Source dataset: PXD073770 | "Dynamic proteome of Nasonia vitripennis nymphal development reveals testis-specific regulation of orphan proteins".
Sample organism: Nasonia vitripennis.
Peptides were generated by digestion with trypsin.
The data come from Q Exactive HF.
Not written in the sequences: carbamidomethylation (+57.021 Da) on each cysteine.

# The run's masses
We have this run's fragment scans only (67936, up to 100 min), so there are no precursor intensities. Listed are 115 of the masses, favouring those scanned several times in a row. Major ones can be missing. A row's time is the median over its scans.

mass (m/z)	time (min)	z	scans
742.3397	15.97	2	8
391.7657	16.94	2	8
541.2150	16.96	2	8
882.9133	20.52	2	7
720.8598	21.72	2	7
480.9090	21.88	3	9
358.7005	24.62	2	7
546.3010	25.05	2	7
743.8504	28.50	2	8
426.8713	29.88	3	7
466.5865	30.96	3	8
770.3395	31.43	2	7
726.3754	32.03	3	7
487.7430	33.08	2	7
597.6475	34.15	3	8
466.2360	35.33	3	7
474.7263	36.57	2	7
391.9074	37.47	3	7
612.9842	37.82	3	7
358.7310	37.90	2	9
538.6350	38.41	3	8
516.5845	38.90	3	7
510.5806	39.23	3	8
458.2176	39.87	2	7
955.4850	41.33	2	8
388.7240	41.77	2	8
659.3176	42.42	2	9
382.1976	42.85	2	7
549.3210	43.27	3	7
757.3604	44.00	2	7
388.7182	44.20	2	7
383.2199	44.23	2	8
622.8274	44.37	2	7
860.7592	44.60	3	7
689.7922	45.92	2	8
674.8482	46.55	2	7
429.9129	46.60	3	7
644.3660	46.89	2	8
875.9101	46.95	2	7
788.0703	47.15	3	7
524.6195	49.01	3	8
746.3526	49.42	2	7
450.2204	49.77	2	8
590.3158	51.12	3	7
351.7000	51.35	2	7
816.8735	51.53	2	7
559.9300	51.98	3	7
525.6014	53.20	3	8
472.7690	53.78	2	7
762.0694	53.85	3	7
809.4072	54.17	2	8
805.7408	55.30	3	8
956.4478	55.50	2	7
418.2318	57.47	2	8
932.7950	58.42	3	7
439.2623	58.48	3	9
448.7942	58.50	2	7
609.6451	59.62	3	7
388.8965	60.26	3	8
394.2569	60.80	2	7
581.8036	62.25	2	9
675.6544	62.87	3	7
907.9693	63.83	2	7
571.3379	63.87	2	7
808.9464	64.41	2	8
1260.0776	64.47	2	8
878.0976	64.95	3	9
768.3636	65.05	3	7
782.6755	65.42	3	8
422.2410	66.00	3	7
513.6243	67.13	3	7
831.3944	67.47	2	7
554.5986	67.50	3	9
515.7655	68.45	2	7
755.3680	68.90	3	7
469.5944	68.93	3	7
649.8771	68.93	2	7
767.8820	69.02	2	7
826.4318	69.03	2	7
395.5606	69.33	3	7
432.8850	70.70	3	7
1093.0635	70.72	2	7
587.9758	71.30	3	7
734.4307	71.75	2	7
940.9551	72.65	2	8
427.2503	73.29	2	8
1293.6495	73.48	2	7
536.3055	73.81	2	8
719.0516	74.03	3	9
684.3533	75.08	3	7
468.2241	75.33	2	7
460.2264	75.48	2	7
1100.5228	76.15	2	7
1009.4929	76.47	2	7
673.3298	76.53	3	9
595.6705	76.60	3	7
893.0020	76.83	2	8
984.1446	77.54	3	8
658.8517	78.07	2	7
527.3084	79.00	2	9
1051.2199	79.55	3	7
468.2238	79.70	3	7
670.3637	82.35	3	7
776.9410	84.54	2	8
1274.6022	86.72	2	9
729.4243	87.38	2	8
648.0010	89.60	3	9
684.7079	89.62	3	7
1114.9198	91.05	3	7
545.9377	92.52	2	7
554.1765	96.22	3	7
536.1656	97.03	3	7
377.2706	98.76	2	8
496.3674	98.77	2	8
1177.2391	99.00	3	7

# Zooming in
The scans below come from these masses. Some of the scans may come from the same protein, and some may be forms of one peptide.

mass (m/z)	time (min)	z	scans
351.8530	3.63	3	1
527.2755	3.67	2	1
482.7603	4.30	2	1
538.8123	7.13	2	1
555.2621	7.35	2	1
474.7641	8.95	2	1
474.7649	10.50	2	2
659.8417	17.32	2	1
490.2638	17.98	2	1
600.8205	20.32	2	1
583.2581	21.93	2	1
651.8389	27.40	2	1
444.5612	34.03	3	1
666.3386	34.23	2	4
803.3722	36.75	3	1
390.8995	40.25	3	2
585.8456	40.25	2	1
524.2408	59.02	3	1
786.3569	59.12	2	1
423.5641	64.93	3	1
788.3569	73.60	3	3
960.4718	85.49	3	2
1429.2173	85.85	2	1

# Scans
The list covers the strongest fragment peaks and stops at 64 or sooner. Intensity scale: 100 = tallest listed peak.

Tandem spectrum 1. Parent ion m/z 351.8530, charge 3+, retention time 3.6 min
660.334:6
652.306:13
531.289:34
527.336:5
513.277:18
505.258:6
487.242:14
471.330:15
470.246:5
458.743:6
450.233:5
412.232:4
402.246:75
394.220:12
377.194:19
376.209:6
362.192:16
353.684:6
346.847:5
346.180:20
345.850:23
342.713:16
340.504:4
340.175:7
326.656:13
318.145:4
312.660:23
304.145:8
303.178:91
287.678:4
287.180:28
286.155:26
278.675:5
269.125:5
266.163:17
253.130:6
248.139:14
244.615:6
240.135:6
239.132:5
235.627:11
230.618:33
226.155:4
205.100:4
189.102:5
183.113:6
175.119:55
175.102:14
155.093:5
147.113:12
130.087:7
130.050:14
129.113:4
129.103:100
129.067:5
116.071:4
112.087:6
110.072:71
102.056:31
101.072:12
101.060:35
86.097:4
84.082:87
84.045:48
Proposed peptide: HKQEEVQR, very strong
Protein: Moesin/ezrin/radixin homolog 1 (A0A7M7QC35)
Ions assigned:
| m/z | ion |
|---|---|
| 84.045 | immonium E-H2O |
| 84.082 | immonium K-NH3 |
| 101.072 | immonium Q |
| 102.056 | immonium E |
| 110.072 | immonium H |
| 112.087 | immonium R-NH3 |
| 129.113 | immonium R |
| 175.119 | y1 |
| 189.102 | b3-NH3²⁺ |
| 253.130 | b4-H2O²⁺ |
| 266.163 | b2 |
| 286.155 | y2-NH3 |
| 303.178 | y2 |
| 318.145 | b5-NH3²⁺ |
| 326.656 | b5²⁺ |
| 345.850 | parent-H2O³⁺ |
| 346.180 | parent-NH3³⁺ |
| 376.209 | b3-H2O |
| 377.194 | b3-NH3 |
| 394.220 | b3 |
| 402.246 | y3 |
| 450.233 | y7-NH3²⁺ |
| 458.743 | y7²⁺ |
| 505.258 | b4-H2O |
| 513.277 | y4-H2O |
| 531.289 | y4 |
| 652.306 | b5 |
| 660.334 | y5 |

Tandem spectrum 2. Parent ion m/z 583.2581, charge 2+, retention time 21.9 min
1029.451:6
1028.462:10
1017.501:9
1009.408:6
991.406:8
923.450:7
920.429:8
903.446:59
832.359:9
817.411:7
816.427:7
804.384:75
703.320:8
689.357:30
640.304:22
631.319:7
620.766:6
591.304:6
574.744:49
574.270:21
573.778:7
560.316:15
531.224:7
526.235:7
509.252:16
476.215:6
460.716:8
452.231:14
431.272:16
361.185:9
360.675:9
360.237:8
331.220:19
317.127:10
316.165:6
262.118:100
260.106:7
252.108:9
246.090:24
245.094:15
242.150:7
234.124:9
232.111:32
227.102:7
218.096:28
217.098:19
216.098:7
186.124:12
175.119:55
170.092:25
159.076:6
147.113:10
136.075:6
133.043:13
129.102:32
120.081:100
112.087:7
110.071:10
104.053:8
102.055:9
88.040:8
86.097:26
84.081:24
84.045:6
Proposed peptide: NMAEEMERR, very strong
Protein: Moesin/ezrin/radixin homolog 1 (A0A7M7QC35)
Ions assigned:
| m/z | ion |
|---|---|
| 84.045 | immonium E-H2O |
| 102.055 | immonium E |
| 104.053 | immonium M |
| 112.087 | immonium R-NH3 |
| 175.119 | y1 |
| 218.096 | a2 |
| 246.090 | b2 |
| 317.127 | b3 |
| 331.220 | y2 |
| 360.675 | y5²⁺ |
| 460.716 | y7²⁺ |
| 526.235 | y8²⁺ |
| 574.744 | parent-NH3²⁺ |
| 591.304 | y4 |
| 703.320 | y5-NH3 |
| 832.359 | y6-NH3 |
| 920.429 | y7 |

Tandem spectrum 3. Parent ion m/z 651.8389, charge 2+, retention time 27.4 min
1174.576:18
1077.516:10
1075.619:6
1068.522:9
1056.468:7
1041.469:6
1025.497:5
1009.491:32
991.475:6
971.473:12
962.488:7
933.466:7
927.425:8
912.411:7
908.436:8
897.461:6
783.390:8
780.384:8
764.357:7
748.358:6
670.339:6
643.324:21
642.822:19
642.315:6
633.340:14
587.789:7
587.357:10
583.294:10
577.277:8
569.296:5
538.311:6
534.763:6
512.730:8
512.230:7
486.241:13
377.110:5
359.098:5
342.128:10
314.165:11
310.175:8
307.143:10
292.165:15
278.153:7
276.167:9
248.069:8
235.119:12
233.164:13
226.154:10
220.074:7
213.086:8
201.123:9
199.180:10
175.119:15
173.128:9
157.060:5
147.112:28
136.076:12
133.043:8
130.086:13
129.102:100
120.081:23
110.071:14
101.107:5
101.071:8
Proposed peptide: KPDTIDVQQMK, very strong
Protein: Moesin/ezrin/radixin homolog 1 (A0A7M7QC35)
Ions assigned:
| m/z | ion |
|---|---|
| 101.071 | immonium Q |
| 101.107 | a1 |
| 129.102 | y1-H2O |
| 130.086 | y1-NH3 |
| 147.112 | y1 |
| 226.154 | b2 |
| 278.153 | y2 |
| 587.789 | y10²⁺ |
| 633.340 | y5 |
| 642.822 | parent-H2O²⁺ |
| 643.324 | parent-NH3²⁺ |
| 670.339 | b6 |
| 748.358 | y6 |
| 897.461 | b8 |
| 962.488 | y8 |
| 1077.516 | y9 |
| 1174.576 | y10 |
Further peaks fit a co-eluting peptide: CSEYTNEICK (2+), giving b2 248.069, y2 307.143, b3 377.110, y6 764.357, y7 927.425, y8 1056.468

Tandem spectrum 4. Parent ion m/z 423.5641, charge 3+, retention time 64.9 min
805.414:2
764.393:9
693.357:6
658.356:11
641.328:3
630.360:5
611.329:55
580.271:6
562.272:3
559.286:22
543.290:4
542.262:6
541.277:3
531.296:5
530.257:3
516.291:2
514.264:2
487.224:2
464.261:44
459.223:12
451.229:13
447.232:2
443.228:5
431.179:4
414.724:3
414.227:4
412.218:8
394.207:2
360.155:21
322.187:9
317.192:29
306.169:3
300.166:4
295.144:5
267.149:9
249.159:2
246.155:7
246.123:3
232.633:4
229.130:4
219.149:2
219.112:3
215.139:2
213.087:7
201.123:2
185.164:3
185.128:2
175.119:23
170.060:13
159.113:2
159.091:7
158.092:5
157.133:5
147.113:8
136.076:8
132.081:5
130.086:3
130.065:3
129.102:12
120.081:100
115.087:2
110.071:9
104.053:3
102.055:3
Proposed peptide: KAPDFVFFAAR, very strong
Protein: Moesin/ezrin/radixin homolog 1 (A0A7M7QC35)
Ions assigned:
| m/z | ion |
|---|---|
| 120.081 | immonium F |
| 158.092 | y1-NH3 |
| 175.119 | y1 |
| 213.087 | int(PD) |
| 219.112 | int(FA) |
| 229.130 | y2-NH3 |
| 232.633 | y4²⁺ |
| 246.155 | y2 |
| 267.149 | int(FF-CO) |
| 295.144 | int(FF) |
| 300.166 | y3-NH3 |
| 306.169 | y5²⁺ |
| 317.192 | y3 |
| 360.155 | int(PDF) |
| 394.207 | b4-H2O |
| 412.218 | b4 |
| 447.232 | y4-NH3 |
| 459.223 | int(PDFV) |
| 464.261 | y4 |
| 541.277 | b5-H2O |
| 542.262 | b5-NH3 |
| 559.286 | b5 |
| 611.329 | y5 |
| 630.360 | a6 |
| 641.328 | b6-NH3 |
| 658.356 | b6 |
Further peaks fit a co-eluting peptide: WAIHALEEFR (3+), giving y2 322.187, y3 451.229, y4 580.271, y5 693.357, y6 764.393

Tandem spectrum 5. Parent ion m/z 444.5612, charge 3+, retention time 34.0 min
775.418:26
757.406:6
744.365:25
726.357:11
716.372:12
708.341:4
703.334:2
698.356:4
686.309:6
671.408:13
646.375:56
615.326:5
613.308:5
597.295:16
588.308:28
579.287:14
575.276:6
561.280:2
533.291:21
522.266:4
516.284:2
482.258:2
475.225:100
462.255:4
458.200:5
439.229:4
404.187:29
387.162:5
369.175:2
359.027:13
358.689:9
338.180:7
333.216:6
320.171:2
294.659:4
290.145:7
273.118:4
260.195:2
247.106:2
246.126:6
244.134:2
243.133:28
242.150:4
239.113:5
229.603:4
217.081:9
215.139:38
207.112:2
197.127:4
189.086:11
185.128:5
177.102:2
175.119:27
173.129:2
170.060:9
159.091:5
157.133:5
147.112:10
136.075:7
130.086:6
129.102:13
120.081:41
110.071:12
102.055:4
Proposed peptide: SIHTTGFLANDR, very strong
Protein: Moesin/ezrin/radixin homolog 1 (A0A7M7QC35)
Ions assigned:
| m/z | ion |
|---|---|
| 110.071 | immonium H |
| 120.081 | immonium F |
| 157.133 | int(LA-CO) |
| 173.129 | a2 |
| 175.119 | y1 |
| 185.128 | int(LA) |
| 229.603 | y4-NH3²⁺ |
| 239.113 | int(HT) |
| 273.118 | y2-NH3 |
| 290.145 | y2 |
| 294.659 | y5²⁺ |
| 320.171 | b3-H2O |
| 338.180 | b3 |
| 387.162 | y3-NH3 |
| 404.187 | y3 |
| 439.229 | b4 |
| 458.200 | y4-NH3 |
| 475.225 | y4 |
| 522.266 | b5-H2O |
| 579.287 | b11²⁺ |
| 588.308 | y5 |
| 597.295 | b6 |
| 716.372 | a7 |
| 726.357 | b7-H2O |
| 744.365 | b7 |

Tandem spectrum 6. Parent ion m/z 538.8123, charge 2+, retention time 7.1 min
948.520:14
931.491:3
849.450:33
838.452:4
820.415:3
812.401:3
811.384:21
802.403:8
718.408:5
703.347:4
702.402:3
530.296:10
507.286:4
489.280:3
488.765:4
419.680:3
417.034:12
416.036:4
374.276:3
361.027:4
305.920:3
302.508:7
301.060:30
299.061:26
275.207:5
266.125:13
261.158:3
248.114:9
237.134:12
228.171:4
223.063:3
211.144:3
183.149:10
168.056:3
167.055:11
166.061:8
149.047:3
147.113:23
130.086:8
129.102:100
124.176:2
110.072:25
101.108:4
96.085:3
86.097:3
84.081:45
Proposed peptide: KVMSQEVKK, very strong
Protein: Moesin/ezrin/radixin homolog 1 (A0A7M7QC35)
Ions assigned:
| m/z | ion |
|---|---|
| 84.081 | immonium K-NH3 |
| 101.108 | a1 |
| 129.102 | y1-H2O |
| 130.086 | y1-NH3 |
| 147.113 | y1 |
| 211.144 | b2-NH3 |
| 228.171 | b2 |
| 275.207 | y2 |
| 374.276 | y3 |
| 530.296 | parent-NH3²⁺ |
| 703.347 | b6 |
| 718.408 | y6 |
| 802.403 | b7 |
| 849.450 | y7 |
| 931.491 | y8-NH3 |
| 948.520 | y8 |

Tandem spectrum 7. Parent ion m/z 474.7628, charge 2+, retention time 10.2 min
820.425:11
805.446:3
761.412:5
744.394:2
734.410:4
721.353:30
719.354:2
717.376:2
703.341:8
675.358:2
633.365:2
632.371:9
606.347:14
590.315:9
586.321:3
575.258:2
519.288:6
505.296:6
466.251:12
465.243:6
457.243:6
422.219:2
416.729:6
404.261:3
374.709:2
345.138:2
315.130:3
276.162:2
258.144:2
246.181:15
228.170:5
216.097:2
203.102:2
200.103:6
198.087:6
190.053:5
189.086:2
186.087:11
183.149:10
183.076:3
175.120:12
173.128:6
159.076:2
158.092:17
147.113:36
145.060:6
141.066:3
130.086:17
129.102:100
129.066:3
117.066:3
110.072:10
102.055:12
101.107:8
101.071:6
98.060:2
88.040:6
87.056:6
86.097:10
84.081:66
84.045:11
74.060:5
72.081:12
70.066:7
Compared with scan 6, this peptide measures about 128.10 Da lighter. The peaks in common include that scan's b2, b6 and y1. Moved by the same mass: that scan's y3 to 246.181 (y2 here), y6 to 590.315 (y5 here), y7 to 721.353 (y6 here), y8 to 820.425 (y7 here).
Proposed peptide: KVMSQEVK, very strong
Protein: Moesin/ezrin/radixin homolog 1 (A0A7M7QC35)
Ions assigned:
| m/z | ion |
|---|---|
| 72.081 | immonium V |
| 84.045 | immonium E-H2O |
| 84.081 | immonium K-NH3 |
| 101.071 | immonium Q |
| 101.107 | a1 |
| 102.055 | immonium E |
| 129.102 | y1-H2O |
| 130.086 | y1-NH3 |
| 147.113 | y1 |
| 228.170 | b2 |
| 246.181 | y2 |
| 345.138 | int(SQE) |
| 466.251 | parent-NH3²⁺ |
| 590.315 | y5 |
| 703.341 | b6 |
| 721.353 | y6 |
| 820.425 | y7 |
Further peaks fit a co-eluting peptide: GSAQTSGTLK (2+), giving b2 145.060, b3 216.097, y5 505.296, y6 606.347, y8 805.446

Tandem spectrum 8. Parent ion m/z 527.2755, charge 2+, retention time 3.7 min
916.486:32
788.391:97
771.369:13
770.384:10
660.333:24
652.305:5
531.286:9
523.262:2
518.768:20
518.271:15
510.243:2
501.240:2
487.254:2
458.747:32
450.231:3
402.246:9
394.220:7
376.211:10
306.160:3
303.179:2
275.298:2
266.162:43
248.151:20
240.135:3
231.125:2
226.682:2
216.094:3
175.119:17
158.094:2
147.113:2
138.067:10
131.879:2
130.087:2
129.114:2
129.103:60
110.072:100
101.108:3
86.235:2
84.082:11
The same neutral mass as scan 1, at another charge and at about the same time. The peaks in common include scan 1's b3, b5, y1, y2, y3, y4, y5 and y7²⁺.
Proposed peptide: HKQEEVQR, very strong
Protein: Moesin/ezrin/radixin homolog 1 (A0A7M7QC35)
Ions assigned:
| m/z | ion |
|---|---|
| 84.082 | immonium K-NH3 |
| 101.108 | immonium K |
| 110.072 | immonium H |
| 129.114 | immonium R |
| 158.094 | y1-NH3 |
| 175.119 | y1 |
| 248.151 | b2-H2O |
| 266.162 | b2 |
| 303.179 | y2 |
| 376.211 | b3-H2O |
| 394.220 | b3 |
| 402.246 | y3 |
| 450.231 | y7-NH3²⁺ |
| 458.747 | y7²⁺ |
| 518.271 | parent-H2O²⁺ |
| 518.768 | parent-NH3²⁺ |
| 523.262 | b4 |
| 531.286 | y4 |
| 652.305 | b5 |
| 660.333 | y5 |
| 770.384 | y6-H2O |
| 771.369 | y6-NH3 |
| 788.391 | y6 |
| 916.486 | y7 |

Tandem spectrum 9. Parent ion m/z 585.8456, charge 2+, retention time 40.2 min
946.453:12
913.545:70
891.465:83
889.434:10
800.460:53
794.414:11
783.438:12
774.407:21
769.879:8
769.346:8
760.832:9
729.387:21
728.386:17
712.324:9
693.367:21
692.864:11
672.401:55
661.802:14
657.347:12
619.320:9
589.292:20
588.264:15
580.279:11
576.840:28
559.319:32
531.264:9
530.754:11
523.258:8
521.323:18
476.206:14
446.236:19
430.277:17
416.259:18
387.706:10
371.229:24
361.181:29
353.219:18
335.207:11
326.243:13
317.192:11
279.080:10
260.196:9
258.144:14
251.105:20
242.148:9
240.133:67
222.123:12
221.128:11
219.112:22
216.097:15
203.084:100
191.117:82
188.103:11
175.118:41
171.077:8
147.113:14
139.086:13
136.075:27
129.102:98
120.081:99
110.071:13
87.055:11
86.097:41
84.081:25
Proposed peptide: EKLQLEIAAR, very strong
Protein: Moesin/ezrin/radixin homolog 1 (A0A7M7QC35)
Ions assigned:
| m/z | ion |
|---|---|
| 84.081 | immonium K-NH3 |
| 86.097 | immonium L/I |
| 175.118 | y1 |
| 240.133 | b2-H2O |
| 258.144 | b2 |
| 317.192 | y3 |
| 353.219 | b3-H2O |
| 371.229 | b3 |
| 430.277 | y4 |
| 521.323 | y9²⁺ |
| 559.319 | y5 |
| 576.840 | parent-H2O²⁺ |
| 672.401 | y6 |
| 783.438 | y7-NH3 |
| 800.460 | y7 |
| 913.545 | y8 |

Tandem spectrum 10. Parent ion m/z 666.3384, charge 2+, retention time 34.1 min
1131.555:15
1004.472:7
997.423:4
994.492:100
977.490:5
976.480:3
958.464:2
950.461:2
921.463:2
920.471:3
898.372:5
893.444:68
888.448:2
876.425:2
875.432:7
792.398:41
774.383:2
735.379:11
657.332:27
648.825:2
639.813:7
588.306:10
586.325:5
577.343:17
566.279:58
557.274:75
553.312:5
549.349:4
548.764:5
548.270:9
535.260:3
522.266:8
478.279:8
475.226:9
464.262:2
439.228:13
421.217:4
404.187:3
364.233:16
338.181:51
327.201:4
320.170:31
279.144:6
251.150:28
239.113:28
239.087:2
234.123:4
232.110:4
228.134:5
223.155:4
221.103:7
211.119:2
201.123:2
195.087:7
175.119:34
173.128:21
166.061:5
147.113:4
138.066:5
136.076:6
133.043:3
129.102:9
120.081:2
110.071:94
Same neutral mass as scan 5, in a different charge state and at about the same time. Recurring here: scan 5's b3, b4, y1, y3, y4 and y5.
Proposed peptide: SIHTTGFLANDR, very strong
Protein: Moesin/ezrin/radixin homolog 1 (A0A7M7QC35)
Ions assigned:
| m/z | ion |
|---|---|
| 110.071 | immonium H |
| 120.081 | immonium F |
| 173.128 | a2 |
| 175.119 | y1 |
| 201.123 | b2 |
| 211.119 | int(HT-CO) |
| 221.103 | int(HT-H2O) |
| 223.155 | int(IH-CO) |
| 239.113 | int(HT) |
| 251.150 | int(IH) |
| 320.170 | b3-H2O |
| 338.181 | b3 |
| 404.187 | y3 |
| 421.217 | b4-H2O |
| 439.228 | b4 |
| 475.226 | y4 |
| 522.266 | b5-H2O |
| 557.274 | y10-H2O²⁺ |
| 566.279 | y10²⁺ |
| 588.306 | y5 |
| 657.332 | parent-H2O²⁺ |
| 735.379 | y6 |
| 774.383 | y7-H2O |
| 792.398 | y7 |
| 875.432 | y8-H2O |
| 876.425 | y8-NH3 |
| 893.444 | y8 |
| 976.480 | y9-H2O |
| 994.492 | y9 |
| 1131.555 | y10 |

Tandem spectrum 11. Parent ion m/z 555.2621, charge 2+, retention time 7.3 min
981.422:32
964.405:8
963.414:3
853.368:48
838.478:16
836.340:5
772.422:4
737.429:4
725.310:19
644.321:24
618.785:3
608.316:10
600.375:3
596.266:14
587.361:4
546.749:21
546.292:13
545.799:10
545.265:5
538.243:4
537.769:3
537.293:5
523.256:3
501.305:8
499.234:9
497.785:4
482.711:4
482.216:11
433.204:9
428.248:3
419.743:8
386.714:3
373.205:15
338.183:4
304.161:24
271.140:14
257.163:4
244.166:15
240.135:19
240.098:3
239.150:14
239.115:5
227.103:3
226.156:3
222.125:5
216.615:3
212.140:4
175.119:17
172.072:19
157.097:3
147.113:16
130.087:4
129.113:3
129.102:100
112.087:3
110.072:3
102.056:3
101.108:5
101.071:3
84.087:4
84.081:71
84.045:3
Proposed peptide: KQQEYEER, very strong
Protein: Moesin/ezrin/radixin homolog 1 (A0A7M7QC35)
Ions assigned:
| m/z | ion |
|---|---|
| 84.045 | immonium E-H2O |
| 84.081 | immonium K-NH3 |
| 101.071 | immonium Q |
| 101.108 | a1 |
| 102.056 | immonium E |
| 112.087 | immonium R-NH3 |
| 129.113 | immonium R |
| 175.119 | y1 |
| 239.150 | b2-H2O |
| 240.135 | b2-NH3 |
| 257.163 | b2 |
| 304.161 | y2 |
| 433.204 | y3 |
| 482.216 | y7-H2O²⁺ |
| 546.749 | parent-NH3²⁺ |
| 596.266 | y4 |
| 725.310 | y5 |
| 836.340 | y6-NH3 |
| 853.368 | y6 |
| 963.414 | y7-H2O |
| 964.405 | y7-NH3 |
| 981.422 | y7 |

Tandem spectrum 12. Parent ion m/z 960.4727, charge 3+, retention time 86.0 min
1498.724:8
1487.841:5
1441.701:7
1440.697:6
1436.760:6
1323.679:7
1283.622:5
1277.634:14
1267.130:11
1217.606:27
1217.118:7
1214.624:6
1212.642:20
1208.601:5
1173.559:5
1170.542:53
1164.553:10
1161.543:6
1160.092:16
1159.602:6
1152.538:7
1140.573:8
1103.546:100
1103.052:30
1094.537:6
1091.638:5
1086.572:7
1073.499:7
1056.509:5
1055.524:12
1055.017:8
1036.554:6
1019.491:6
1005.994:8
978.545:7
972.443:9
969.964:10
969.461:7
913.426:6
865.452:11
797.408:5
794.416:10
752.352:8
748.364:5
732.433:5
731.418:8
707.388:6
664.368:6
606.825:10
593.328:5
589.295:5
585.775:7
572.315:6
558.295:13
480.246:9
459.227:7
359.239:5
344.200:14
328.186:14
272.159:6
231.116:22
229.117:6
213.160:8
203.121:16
Proposed peptide: SAILTDEIYCPSETSVLLASYAVQAR plus a sodium ion in place of a proton (+21.982 Da), site not determined, weak
Protein: Moesin/ezrin/radixin homolog 1 (A0A7M7QC35), if the peptide is right
Ions assigned:
| m/z | ion |
|---|---|
| 272.159 | b3 |
| 707.388 | y6 |
| 794.416 | y7 |
| 865.452 | y8 |
| 978.545 | y9 |
| 1091.638 | y10 |

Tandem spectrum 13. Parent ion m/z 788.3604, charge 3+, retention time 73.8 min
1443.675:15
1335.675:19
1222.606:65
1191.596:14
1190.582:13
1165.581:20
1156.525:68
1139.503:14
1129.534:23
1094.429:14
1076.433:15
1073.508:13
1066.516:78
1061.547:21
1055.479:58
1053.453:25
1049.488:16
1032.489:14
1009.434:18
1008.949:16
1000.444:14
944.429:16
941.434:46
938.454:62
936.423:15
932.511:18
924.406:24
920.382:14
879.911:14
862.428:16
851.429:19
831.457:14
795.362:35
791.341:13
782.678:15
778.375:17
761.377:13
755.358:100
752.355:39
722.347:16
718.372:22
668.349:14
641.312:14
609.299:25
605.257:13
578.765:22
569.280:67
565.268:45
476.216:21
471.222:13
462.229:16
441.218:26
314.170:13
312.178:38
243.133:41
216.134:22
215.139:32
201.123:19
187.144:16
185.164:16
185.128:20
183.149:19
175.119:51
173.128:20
Proposed peptide: MSKEEWESSITNWWQEHR, strong
Protein: Moesin/ezrin/radixin homolog 1 (A0A7M7QC35)
Ions assigned:
| m/z | ion |
|---|---|
| 173.128 | int(SI-CO) |
| 175.119 | y1 |
| 187.144 | int(IT-CO) |
| 201.123 | int(SI) |
| 215.139 | int(IT) |
| 216.134 | int(SK) |
| 312.178 | y2 |
| 441.218 | y3 |
| 471.222 | y6²⁺ |
| 476.216 | b4 |
| 569.280 | y4 |
| 578.765 | y8²⁺ |
| 605.257 | b5 |
| 722.347 | y11²⁺ |
| 755.358 | y5 |
| 782.678 | parent-NH3³⁺ |
| 791.341 | b6 |
| 879.911 | y13²⁺ |
| 920.382 | b7 |
| 924.406 | y6-NH3 |
| 941.434 | y6 |
| 944.429 | y14²⁺ |
| 1000.444 | y15-NH3²⁺ |
| 1008.949 | y15²⁺ |
| 1055.479 | y7 |
| 1076.433 | b9-H2O |
| 1094.429 | b9 |
| 1139.503 | y8-NH3 |
| 1156.525 | y8 |
| 1443.675 | y11 |

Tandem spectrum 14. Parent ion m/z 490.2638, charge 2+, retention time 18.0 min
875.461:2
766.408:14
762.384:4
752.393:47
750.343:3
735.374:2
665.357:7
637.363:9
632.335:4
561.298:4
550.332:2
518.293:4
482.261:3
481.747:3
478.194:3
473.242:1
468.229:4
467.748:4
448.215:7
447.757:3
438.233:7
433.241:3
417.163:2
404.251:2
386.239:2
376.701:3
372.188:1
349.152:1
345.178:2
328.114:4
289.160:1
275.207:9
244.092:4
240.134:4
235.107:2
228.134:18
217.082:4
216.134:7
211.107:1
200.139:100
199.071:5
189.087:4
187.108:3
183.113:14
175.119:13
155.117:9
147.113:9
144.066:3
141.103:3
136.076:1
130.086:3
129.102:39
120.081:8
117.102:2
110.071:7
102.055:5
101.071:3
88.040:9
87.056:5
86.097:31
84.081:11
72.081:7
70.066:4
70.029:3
Proposed peptide: NISFNEKK, very strong
Protein: Moesin/ezrin/radixin homolog 1 (A0A7M7QC35)
Ions assigned:
| m/z | ion |
|---|---|
| 84.081 | immonium K-NH3 |
| 86.097 | immonium L/I |
| 87.056 | a1 |
| 102.055 | immonium E |
| 120.081 | immonium F |
| 129.102 | y1-H2O |
| 130.086 | y1-NH3 |
| 147.113 | y1 |
| 200.139 | a2 |
| 211.107 | b2-NH3 |
| 228.134 | b2 |
| 235.107 | int(SF) |
| 244.092 | int(NE) |
| 275.207 | y2 |
| 349.152 | int(SFN) |
| 372.188 | int(NEK) |
| 376.701 | y6²⁺ |
| 386.239 | y3-H2O |
| 404.251 | y3 |
| 433.241 | y7²⁺ |
| 478.194 | int(SFNE) |
| 481.747 | parent-NH3²⁺ |
| 518.293 | y4 |
| 665.357 | y5 |
| 752.393 | y6 |

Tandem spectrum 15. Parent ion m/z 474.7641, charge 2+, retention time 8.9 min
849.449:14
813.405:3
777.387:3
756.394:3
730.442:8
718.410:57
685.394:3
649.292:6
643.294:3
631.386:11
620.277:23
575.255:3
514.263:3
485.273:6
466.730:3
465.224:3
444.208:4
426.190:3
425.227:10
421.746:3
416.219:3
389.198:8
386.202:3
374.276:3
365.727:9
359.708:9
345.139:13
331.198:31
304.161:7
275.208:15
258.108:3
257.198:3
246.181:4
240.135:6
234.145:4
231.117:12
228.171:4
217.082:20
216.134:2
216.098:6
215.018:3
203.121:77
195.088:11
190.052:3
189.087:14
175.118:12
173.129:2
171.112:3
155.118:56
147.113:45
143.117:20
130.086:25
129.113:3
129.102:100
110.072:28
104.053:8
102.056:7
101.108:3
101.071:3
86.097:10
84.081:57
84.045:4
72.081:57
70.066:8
Against scan 6, the neutral mass is about 128.10 Da lighter. Shared peaks include that scan's y1, y2, y3, y6 and y7. Moved by the same mass: that scan's b6 to 575.255 (b5 here).
Proposed peptide: VMSQEVKK, very strong
Protein: Moesin/ezrin/radixin homolog 1 (A0A7M7QC35)
Ions assigned:
| m/z | ion |
|---|---|
| 72.081 | immonium V |
| 84.045 | immonium E-H2O |
| 84.081 | immonium K-NH3 |
| 101.071 | immonium Q |
| 101.108 | immonium K |
| 102.056 | immonium E |
| 104.053 | immonium M |
| 129.102 | y1-H2O |
| 130.086 | y1-NH3 |
| 147.113 | y1 |
| 203.121 | a2 |
| 231.117 | b2 |
| 257.198 | y2-H2O |
| 275.208 | y2 |
| 345.139 | int(SQE) |
| 359.708 | y6²⁺ |
| 374.276 | y3 |
| 416.219 | y7-H2O²⁺ |
| 425.227 | y7²⁺ |
| 444.208 | int(SQEV) |
| 485.273 | int(QEVK) |
| 575.255 | b5 |
| 718.410 | y6 |
| 849.449 | y7 |
Further peaks fit a co-eluting peptide: HGPNVDPSK (2+), giving b2 195.088, y2 234.145, y3 331.198, b6 620.277, y7 756.394, y8 813.405

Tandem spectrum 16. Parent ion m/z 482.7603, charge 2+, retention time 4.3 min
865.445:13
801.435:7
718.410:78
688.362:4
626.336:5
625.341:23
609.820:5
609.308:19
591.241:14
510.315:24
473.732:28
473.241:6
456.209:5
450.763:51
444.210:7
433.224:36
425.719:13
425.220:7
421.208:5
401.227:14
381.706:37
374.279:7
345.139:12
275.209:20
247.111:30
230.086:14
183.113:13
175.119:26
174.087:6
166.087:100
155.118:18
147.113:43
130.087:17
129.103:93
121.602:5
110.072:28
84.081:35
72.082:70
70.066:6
Against scan 15, the neutral mass is about 15.99 Da heavier. Recurring here: that scan's y1, y2, y3 and y6. Shifted by that mass, divided by the ion's charge: that scan's b2 to 247.111, b5 to 591.241, y7 to 865.445, y7²⁺ to 433.224.
Proposed peptide: VM[Oxidation]SQEVKK, very strong
Protein: Moesin/ezrin/radixin homolog 1 (A0A7M7QC35)
Ions assigned:
| m/z | ion |
|---|---|
| 72.082 | immonium V |
| 84.081 | immonium K-NH3 |
| 129.103 | y1-H2O |
| 130.087 | y1-NH3 |
| 147.113 | y1 |
| 183.113 | b2-CH4SO |
| 247.111 | b2 |
| 275.209 | y2 |
| 345.139 | int(SQE) |
| 374.279 | y3 |
| 401.227 | y7-CH4SO²⁺ |
| 433.224 | y7²⁺ |
| 444.210 | int(SQEV) |
| 450.763 | parent-CH4SO²⁺ |
| 591.241 | b5 |
| 718.410 | y6 |
| 865.445 | y7 |

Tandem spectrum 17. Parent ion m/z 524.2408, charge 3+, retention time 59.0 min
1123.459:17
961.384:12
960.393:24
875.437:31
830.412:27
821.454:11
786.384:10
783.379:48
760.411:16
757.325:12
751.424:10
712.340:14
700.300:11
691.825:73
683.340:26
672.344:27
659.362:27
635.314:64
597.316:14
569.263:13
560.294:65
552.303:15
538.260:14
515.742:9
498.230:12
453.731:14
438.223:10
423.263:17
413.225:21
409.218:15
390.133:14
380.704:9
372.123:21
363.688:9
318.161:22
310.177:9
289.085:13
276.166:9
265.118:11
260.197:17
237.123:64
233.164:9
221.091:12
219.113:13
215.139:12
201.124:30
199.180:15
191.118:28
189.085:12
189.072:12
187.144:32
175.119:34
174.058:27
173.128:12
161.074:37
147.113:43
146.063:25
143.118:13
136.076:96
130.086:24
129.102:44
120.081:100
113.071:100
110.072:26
Proposed peptide: GMPREDAMMEYLK, very strong
Protein: Moesin/ezrin/radixin homolog 1 (A0A7M7QC35)
Ions assigned:
| m/z | ion |
|---|---|
| 129.102 | y1-H2O |
| 130.086 | y1-NH3 |
| 136.076 | immonium Y |
| 147.113 | y1 |
| 161.074 | a2 |
| 189.072 | b2 |
| 260.197 | y2 |
| 423.263 | y3 |
| 498.230 | int(PRED) |
| 552.303 | y4 |
| 569.263 | int(PREDA) |
| 683.340 | y5 |
| 691.825 | y11²⁺ |
| 757.325 | b7 |

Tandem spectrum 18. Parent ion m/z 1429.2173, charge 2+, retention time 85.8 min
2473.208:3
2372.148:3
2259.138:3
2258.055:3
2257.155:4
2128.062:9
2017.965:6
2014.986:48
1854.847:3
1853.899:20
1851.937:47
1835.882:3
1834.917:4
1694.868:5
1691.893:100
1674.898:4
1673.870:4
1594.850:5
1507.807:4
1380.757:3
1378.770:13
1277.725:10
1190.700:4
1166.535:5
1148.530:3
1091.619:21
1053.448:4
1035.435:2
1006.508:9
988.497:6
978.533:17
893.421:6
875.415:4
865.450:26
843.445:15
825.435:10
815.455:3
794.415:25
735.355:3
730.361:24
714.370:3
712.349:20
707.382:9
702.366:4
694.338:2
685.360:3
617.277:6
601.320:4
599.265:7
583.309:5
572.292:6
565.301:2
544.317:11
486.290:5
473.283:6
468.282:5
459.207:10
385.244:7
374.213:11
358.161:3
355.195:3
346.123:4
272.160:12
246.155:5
Proposed peptide: SAILTDEIYCPSETSVLLASYAVQAR, very strong
Protein: Moesin/ezrin/radixin homolog 1 (A0A7M7QC35)
Ions assigned:
| m/z | ion |
|---|---|
| 246.155 | y2 |
| 272.160 | b3 |
| 346.123 | int(TDE) |
| 358.161 | int(DEI) |
| 374.213 | y3 |
| 385.244 | b4 |
| 459.207 | int(LTDE) |
| 468.282 | b5-H2O |
| 473.283 | y4 |
| 486.290 | b5 |
| 544.317 | y5 |
| 583.309 | b6-H2O |
| 601.320 | b6 |
| 702.366 | a7 |
| 707.382 | y6 |
| 712.349 | b7-H2O |
| 730.361 | b7 |
| 794.415 | y7 |
| 815.455 | a8 |
| 825.435 | b8-H2O |
| 843.445 | b8 |
| 865.450 | y8 |
| 978.533 | y9 |
| 988.497 | b9-H2O |
| 1006.508 | b9 |
| 1091.619 | y10 |
| 1148.530 | b10-H2O |
| 1166.535 | b10 |
| 1190.700 | y11 |
| 1277.725 | y12 |
| 1378.770 | y13 |
| 1507.807 | y14 |
| 1594.850 | y15 |
| 1673.870 | y16-H2O |
| 1691.893 | y16 |
| 1834.917 | y17-NH3 |
| 1851.937 | y17 |
| 2014.986 | y18 |
| 2128.062 | y19 |
| 2372.148 | y21 |
| 2473.208 | y22 |

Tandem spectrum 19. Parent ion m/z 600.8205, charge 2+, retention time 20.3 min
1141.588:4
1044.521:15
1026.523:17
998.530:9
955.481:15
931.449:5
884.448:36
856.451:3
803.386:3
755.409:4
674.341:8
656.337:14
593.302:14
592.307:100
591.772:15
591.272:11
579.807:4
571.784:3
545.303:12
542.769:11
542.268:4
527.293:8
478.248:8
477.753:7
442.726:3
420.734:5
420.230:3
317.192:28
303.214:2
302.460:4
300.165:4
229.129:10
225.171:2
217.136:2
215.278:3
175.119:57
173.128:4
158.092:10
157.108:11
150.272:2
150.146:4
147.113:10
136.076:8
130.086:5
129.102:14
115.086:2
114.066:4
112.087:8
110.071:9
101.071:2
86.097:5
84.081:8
Proposed peptide: RLQEEVEAAR, very strong
Protein: Moesin/ezrin/radixin homolog 1 (A0A7M7QC35)
Ions assigned:
| m/z | ion |
|---|---|
| 86.097 | immonium L/I |
| 101.071 | immonium Q |
| 112.087 | immonium R-NH3 |
| 157.108 | y1-H2O |
| 158.092 | y1-NH3 |
| 175.119 | y1 |
| 229.129 | y2-NH3 |
| 300.165 | y3-NH3 |
| 317.192 | y3 |
| 442.726 | b7²⁺ |
| 478.248 | b8²⁺ |
| 527.293 | b4 |
| 545.303 | y5 |
| 592.307 | parent-NH3²⁺ |
| 656.337 | b5 |
| 674.341 | y6 |
| 755.409 | b6 |
| 803.386 | y7 |
| 856.451 | a7 |
| 884.448 | b7 |
| 931.449 | y8 |
| 955.481 | b8 |
| 998.530 | a9 |
| 1026.523 | b9 |
| 1044.521 | y9 |

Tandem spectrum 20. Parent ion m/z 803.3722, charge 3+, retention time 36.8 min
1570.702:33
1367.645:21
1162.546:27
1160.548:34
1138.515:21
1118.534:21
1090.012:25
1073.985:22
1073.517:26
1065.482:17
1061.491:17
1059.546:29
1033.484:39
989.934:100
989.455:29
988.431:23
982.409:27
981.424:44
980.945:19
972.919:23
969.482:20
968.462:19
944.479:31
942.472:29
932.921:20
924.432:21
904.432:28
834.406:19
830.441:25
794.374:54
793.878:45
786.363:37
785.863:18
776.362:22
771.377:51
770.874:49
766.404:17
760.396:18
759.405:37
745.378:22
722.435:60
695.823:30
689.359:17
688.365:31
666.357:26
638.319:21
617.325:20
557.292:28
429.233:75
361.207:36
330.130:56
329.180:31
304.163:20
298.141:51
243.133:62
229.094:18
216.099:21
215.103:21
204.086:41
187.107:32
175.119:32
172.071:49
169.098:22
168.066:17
Proposed peptide: no confident match

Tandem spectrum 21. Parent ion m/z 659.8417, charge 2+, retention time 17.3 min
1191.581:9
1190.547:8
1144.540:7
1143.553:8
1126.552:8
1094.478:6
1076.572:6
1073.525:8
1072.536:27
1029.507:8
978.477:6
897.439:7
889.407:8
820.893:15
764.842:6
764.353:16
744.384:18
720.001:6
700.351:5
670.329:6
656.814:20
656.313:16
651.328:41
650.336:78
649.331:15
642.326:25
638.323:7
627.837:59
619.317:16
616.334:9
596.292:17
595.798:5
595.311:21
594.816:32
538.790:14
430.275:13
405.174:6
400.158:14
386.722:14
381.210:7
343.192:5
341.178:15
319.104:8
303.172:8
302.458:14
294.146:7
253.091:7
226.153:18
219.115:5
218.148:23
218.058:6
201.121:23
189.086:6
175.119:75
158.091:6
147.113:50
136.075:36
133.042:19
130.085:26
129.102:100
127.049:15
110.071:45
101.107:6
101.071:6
Relative to scan 3, this peptide measures about 16.01 Da heavier. Shared peaks include scan 3's b2, b6 and y1. Moved by the same mass, divided by the ion's charge: scan 3's y5 to 649.331, y6 to 764.353, y8 to 978.477, y10²⁺ to 595.798.
Proposed peptide: KPDTIDVQQM[Oxidation]K, strong
Protein: Moesin/ezrin/radixin homolog 1 (A0A7M7QC35)
Ions assigned:
| m/z | ion |
|---|---|
| 101.071 | immonium Q |
| 101.107 | a1 |
| 129.102 | y1-H2O |
| 130.085 | y1-NH3 |
| 147.113 | y1 |
| 226.153 | b2 |
| 294.146 | y2 |
| 341.178 | b3 |
| 405.174 | y3-NH3 |
| 595.798 | y10²⁺ |
| 627.837 | parent-CH4SO²⁺ |
| 649.331 | y5 |
| 651.328 | parent-NH3²⁺ |
| 670.329 | b6 |
| 764.353 | y6 |
| 978.477 | y8 |
| 1029.507 | y9-CH4SO |
| 1190.547 | y10 |

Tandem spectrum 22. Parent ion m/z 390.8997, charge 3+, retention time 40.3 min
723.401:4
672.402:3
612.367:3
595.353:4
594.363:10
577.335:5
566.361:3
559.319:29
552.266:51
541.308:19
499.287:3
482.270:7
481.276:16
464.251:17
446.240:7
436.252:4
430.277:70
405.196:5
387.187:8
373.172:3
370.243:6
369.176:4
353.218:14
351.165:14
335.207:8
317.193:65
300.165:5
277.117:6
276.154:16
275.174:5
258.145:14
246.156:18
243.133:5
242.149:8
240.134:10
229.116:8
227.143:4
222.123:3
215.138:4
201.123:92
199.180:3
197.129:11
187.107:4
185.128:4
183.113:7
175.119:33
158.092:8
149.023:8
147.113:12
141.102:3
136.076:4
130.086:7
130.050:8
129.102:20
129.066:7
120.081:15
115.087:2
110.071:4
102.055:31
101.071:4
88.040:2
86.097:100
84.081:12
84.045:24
Same neutral mass as scan 9, at another charge and at about the same time. Shared peaks include scan 9's b2, y1, y3, y4, y5 and y6.
Proposed peptide: EKLQLEIAAR, very strong
Protein: Moesin/ezrin/radixin homolog 1 (A0A7M7QC35)
Ions assigned:
| m/z | ion |
|---|---|
| 84.045 | immonium E-H2O |
| 84.081 | immonium K-NH3 |
| 86.097 | immonium L/I |
| 101.071 | immonium Q |
| 102.055 | a1 |
| 158.092 | y1-NH3 |
| 175.119 | y1 |
| 185.128 | int(IA) |
| 215.138 | int(LE-CO) |
| 240.134 | b2-H2O |
| 242.149 | int(LQ) |
| 243.133 | int(LE) |
| 246.156 | y2 |
| 258.145 | b2 |
| 300.165 | y3-NH3 |
| 317.193 | y3 |
| 353.218 | b3-H2O |
| 370.243 | int(KLQ) |
| 430.277 | y4 |
| 481.276 | b4-H2O |
| 499.287 | b4 |
| 541.308 | y5-H2O |
| 559.319 | y5 |
| 594.363 | b5-H2O |
| 612.367 | b5 |
| 672.402 | y6 |
| 723.401 | b6-H2O |

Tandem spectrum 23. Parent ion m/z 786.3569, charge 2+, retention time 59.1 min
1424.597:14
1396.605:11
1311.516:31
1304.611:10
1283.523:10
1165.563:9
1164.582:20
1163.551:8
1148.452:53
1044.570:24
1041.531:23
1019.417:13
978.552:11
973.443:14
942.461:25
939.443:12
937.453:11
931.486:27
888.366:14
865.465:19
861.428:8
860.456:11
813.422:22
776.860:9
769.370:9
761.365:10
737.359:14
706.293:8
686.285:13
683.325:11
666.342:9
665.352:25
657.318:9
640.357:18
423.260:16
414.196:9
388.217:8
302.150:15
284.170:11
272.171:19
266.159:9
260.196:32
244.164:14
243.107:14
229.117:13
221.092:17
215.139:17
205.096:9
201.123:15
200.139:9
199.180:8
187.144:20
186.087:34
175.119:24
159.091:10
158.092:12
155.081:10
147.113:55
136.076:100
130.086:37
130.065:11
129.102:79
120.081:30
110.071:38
Proposed peptide: GMPREDAMMEYLK with an M+1 precursor, very strong
Protein: Moesin/ezrin/radixin homolog 1 (A0A7M7QC35)
Ions assigned:
| m/z | ion |
|---|---|
| 129.102 | y1-H2O |
| 130.086 | y1-NH3 |
| 136.076 | immonium Y |
| 147.113 | y1 |
| 260.196 | y2 |
| 423.260 | y3 |
| 686.285 | b6 |
| 888.366 | b8 |
| 1019.417 | b9 |
| 1148.452 | b10 |
| 1283.523 | a11 |
| 1311.516 | b11 |
| 1396.605 | a12 |
| 1424.597 | b12 |

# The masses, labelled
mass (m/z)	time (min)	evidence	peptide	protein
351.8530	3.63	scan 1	HKQEEVQR	Moesin/ezrin/radixin homolog 1 (A0A7M7QC35)
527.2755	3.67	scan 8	HKQEEVQR	Moesin/ezrin/radixin homolog 1 (A0A7M7QC35)
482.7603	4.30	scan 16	VM[Oxidation]SQEVKK	Moesin/ezrin/radixin homolog 1 (A0A7M7QC35)
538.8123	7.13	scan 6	KVMSQEVKK	Moesin/ezrin/radixin homolog 1 (A0A7M7QC35)
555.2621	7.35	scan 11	KQQEYEER	Moesin/ezrin/radixin homolog 1 (A0A7M7QC35)
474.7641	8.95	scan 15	VMSQEVKK	Moesin/ezrin/radixin homolog 1 (A0A7M7QC35)
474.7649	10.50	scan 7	KVMSQEVK	Moesin/ezrin/radixin homolog 1 (A0A7M7QC35)
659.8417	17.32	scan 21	KPDTIDVQQM[Oxidation]K	Moesin/ezrin/radixin homolog 1 (A0A7M7QC35)
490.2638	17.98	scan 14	NISFNEKK	Moesin/ezrin/radixin homolog 1 (A0A7M7QC35)
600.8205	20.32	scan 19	RLQEEVEAAR	Moesin/ezrin/radixin homolog 1 (A0A7M7QC35)
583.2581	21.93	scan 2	NMAEEMERR	Moesin/ezrin/radixin homolog 1 (A0A7M7QC35)
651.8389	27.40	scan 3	KPDTIDVQQMK	Moesin/ezrin/radixin homolog 1 (A0A7M7QC35)
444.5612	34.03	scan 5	SIHTTGFLANDR	Moesin/ezrin/radixin homolog 1 (A0A7M7QC35)
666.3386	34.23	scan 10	SIHTTGFLANDR	Moesin/ezrin/radixin homolog 1 (A0A7M7QC35)
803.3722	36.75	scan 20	unknown	-
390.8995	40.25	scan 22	EKLQLEIAAR	Moesin/ezrin/radixin homolog 1 (A0A7M7QC35)
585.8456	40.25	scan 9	EKLQLEIAAR	Moesin/ezrin/radixin homolog 1 (A0A7M7QC35)
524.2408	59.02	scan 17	GMPREDAMMEYLK	Moesin/ezrin/radixin homolog 1 (A0A7M7QC35)
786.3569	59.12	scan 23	GMPREDAMMEYLK with an M+1 precursor	Moesin/ezrin/radixin homolog 1 (A0A7M7QC35)
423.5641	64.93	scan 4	KAPDFVFFAAR	Moesin/ezrin/radixin homolog 1 (A0A7M7QC35)
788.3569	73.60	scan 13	MSKEEWESSITNWWQEHR	Moesin/ezrin/radixin homolog 1 (A0A7M7QC35)
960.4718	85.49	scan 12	SAILTDEIYCPSETSVLLASYAVQAR with a sodium ion in place of a proton (+21.982 Da) (unlocalised) (only a guess)	Moesin/ezrin/radixin homolog 1 (A0A7M7QC35), if the peptide is right
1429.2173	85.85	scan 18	SAILTDEIYCPSETSVLLASYAVQAR	Moesin/ezrin/radixin homolog 1 (A0A7M7QC35)

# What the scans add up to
- Scans 1, 2, 3, 4, 5, 6, 7, 8, 9, 10, 11, 13, 14, 15, 16, 17, 18, 19, 21, 22 and 23: 15 peptides of Moesin/ezrin/radixin homolog 1 (A0A7M7QC35). These scans cover residues 67-75, 111-136, 143-154, 166-196, 250-257, 266-276, 299-309, 324-333, 339-346, 349-357, 419-426 and 440-449 of its 575 residues. Scan 12 may belong here too.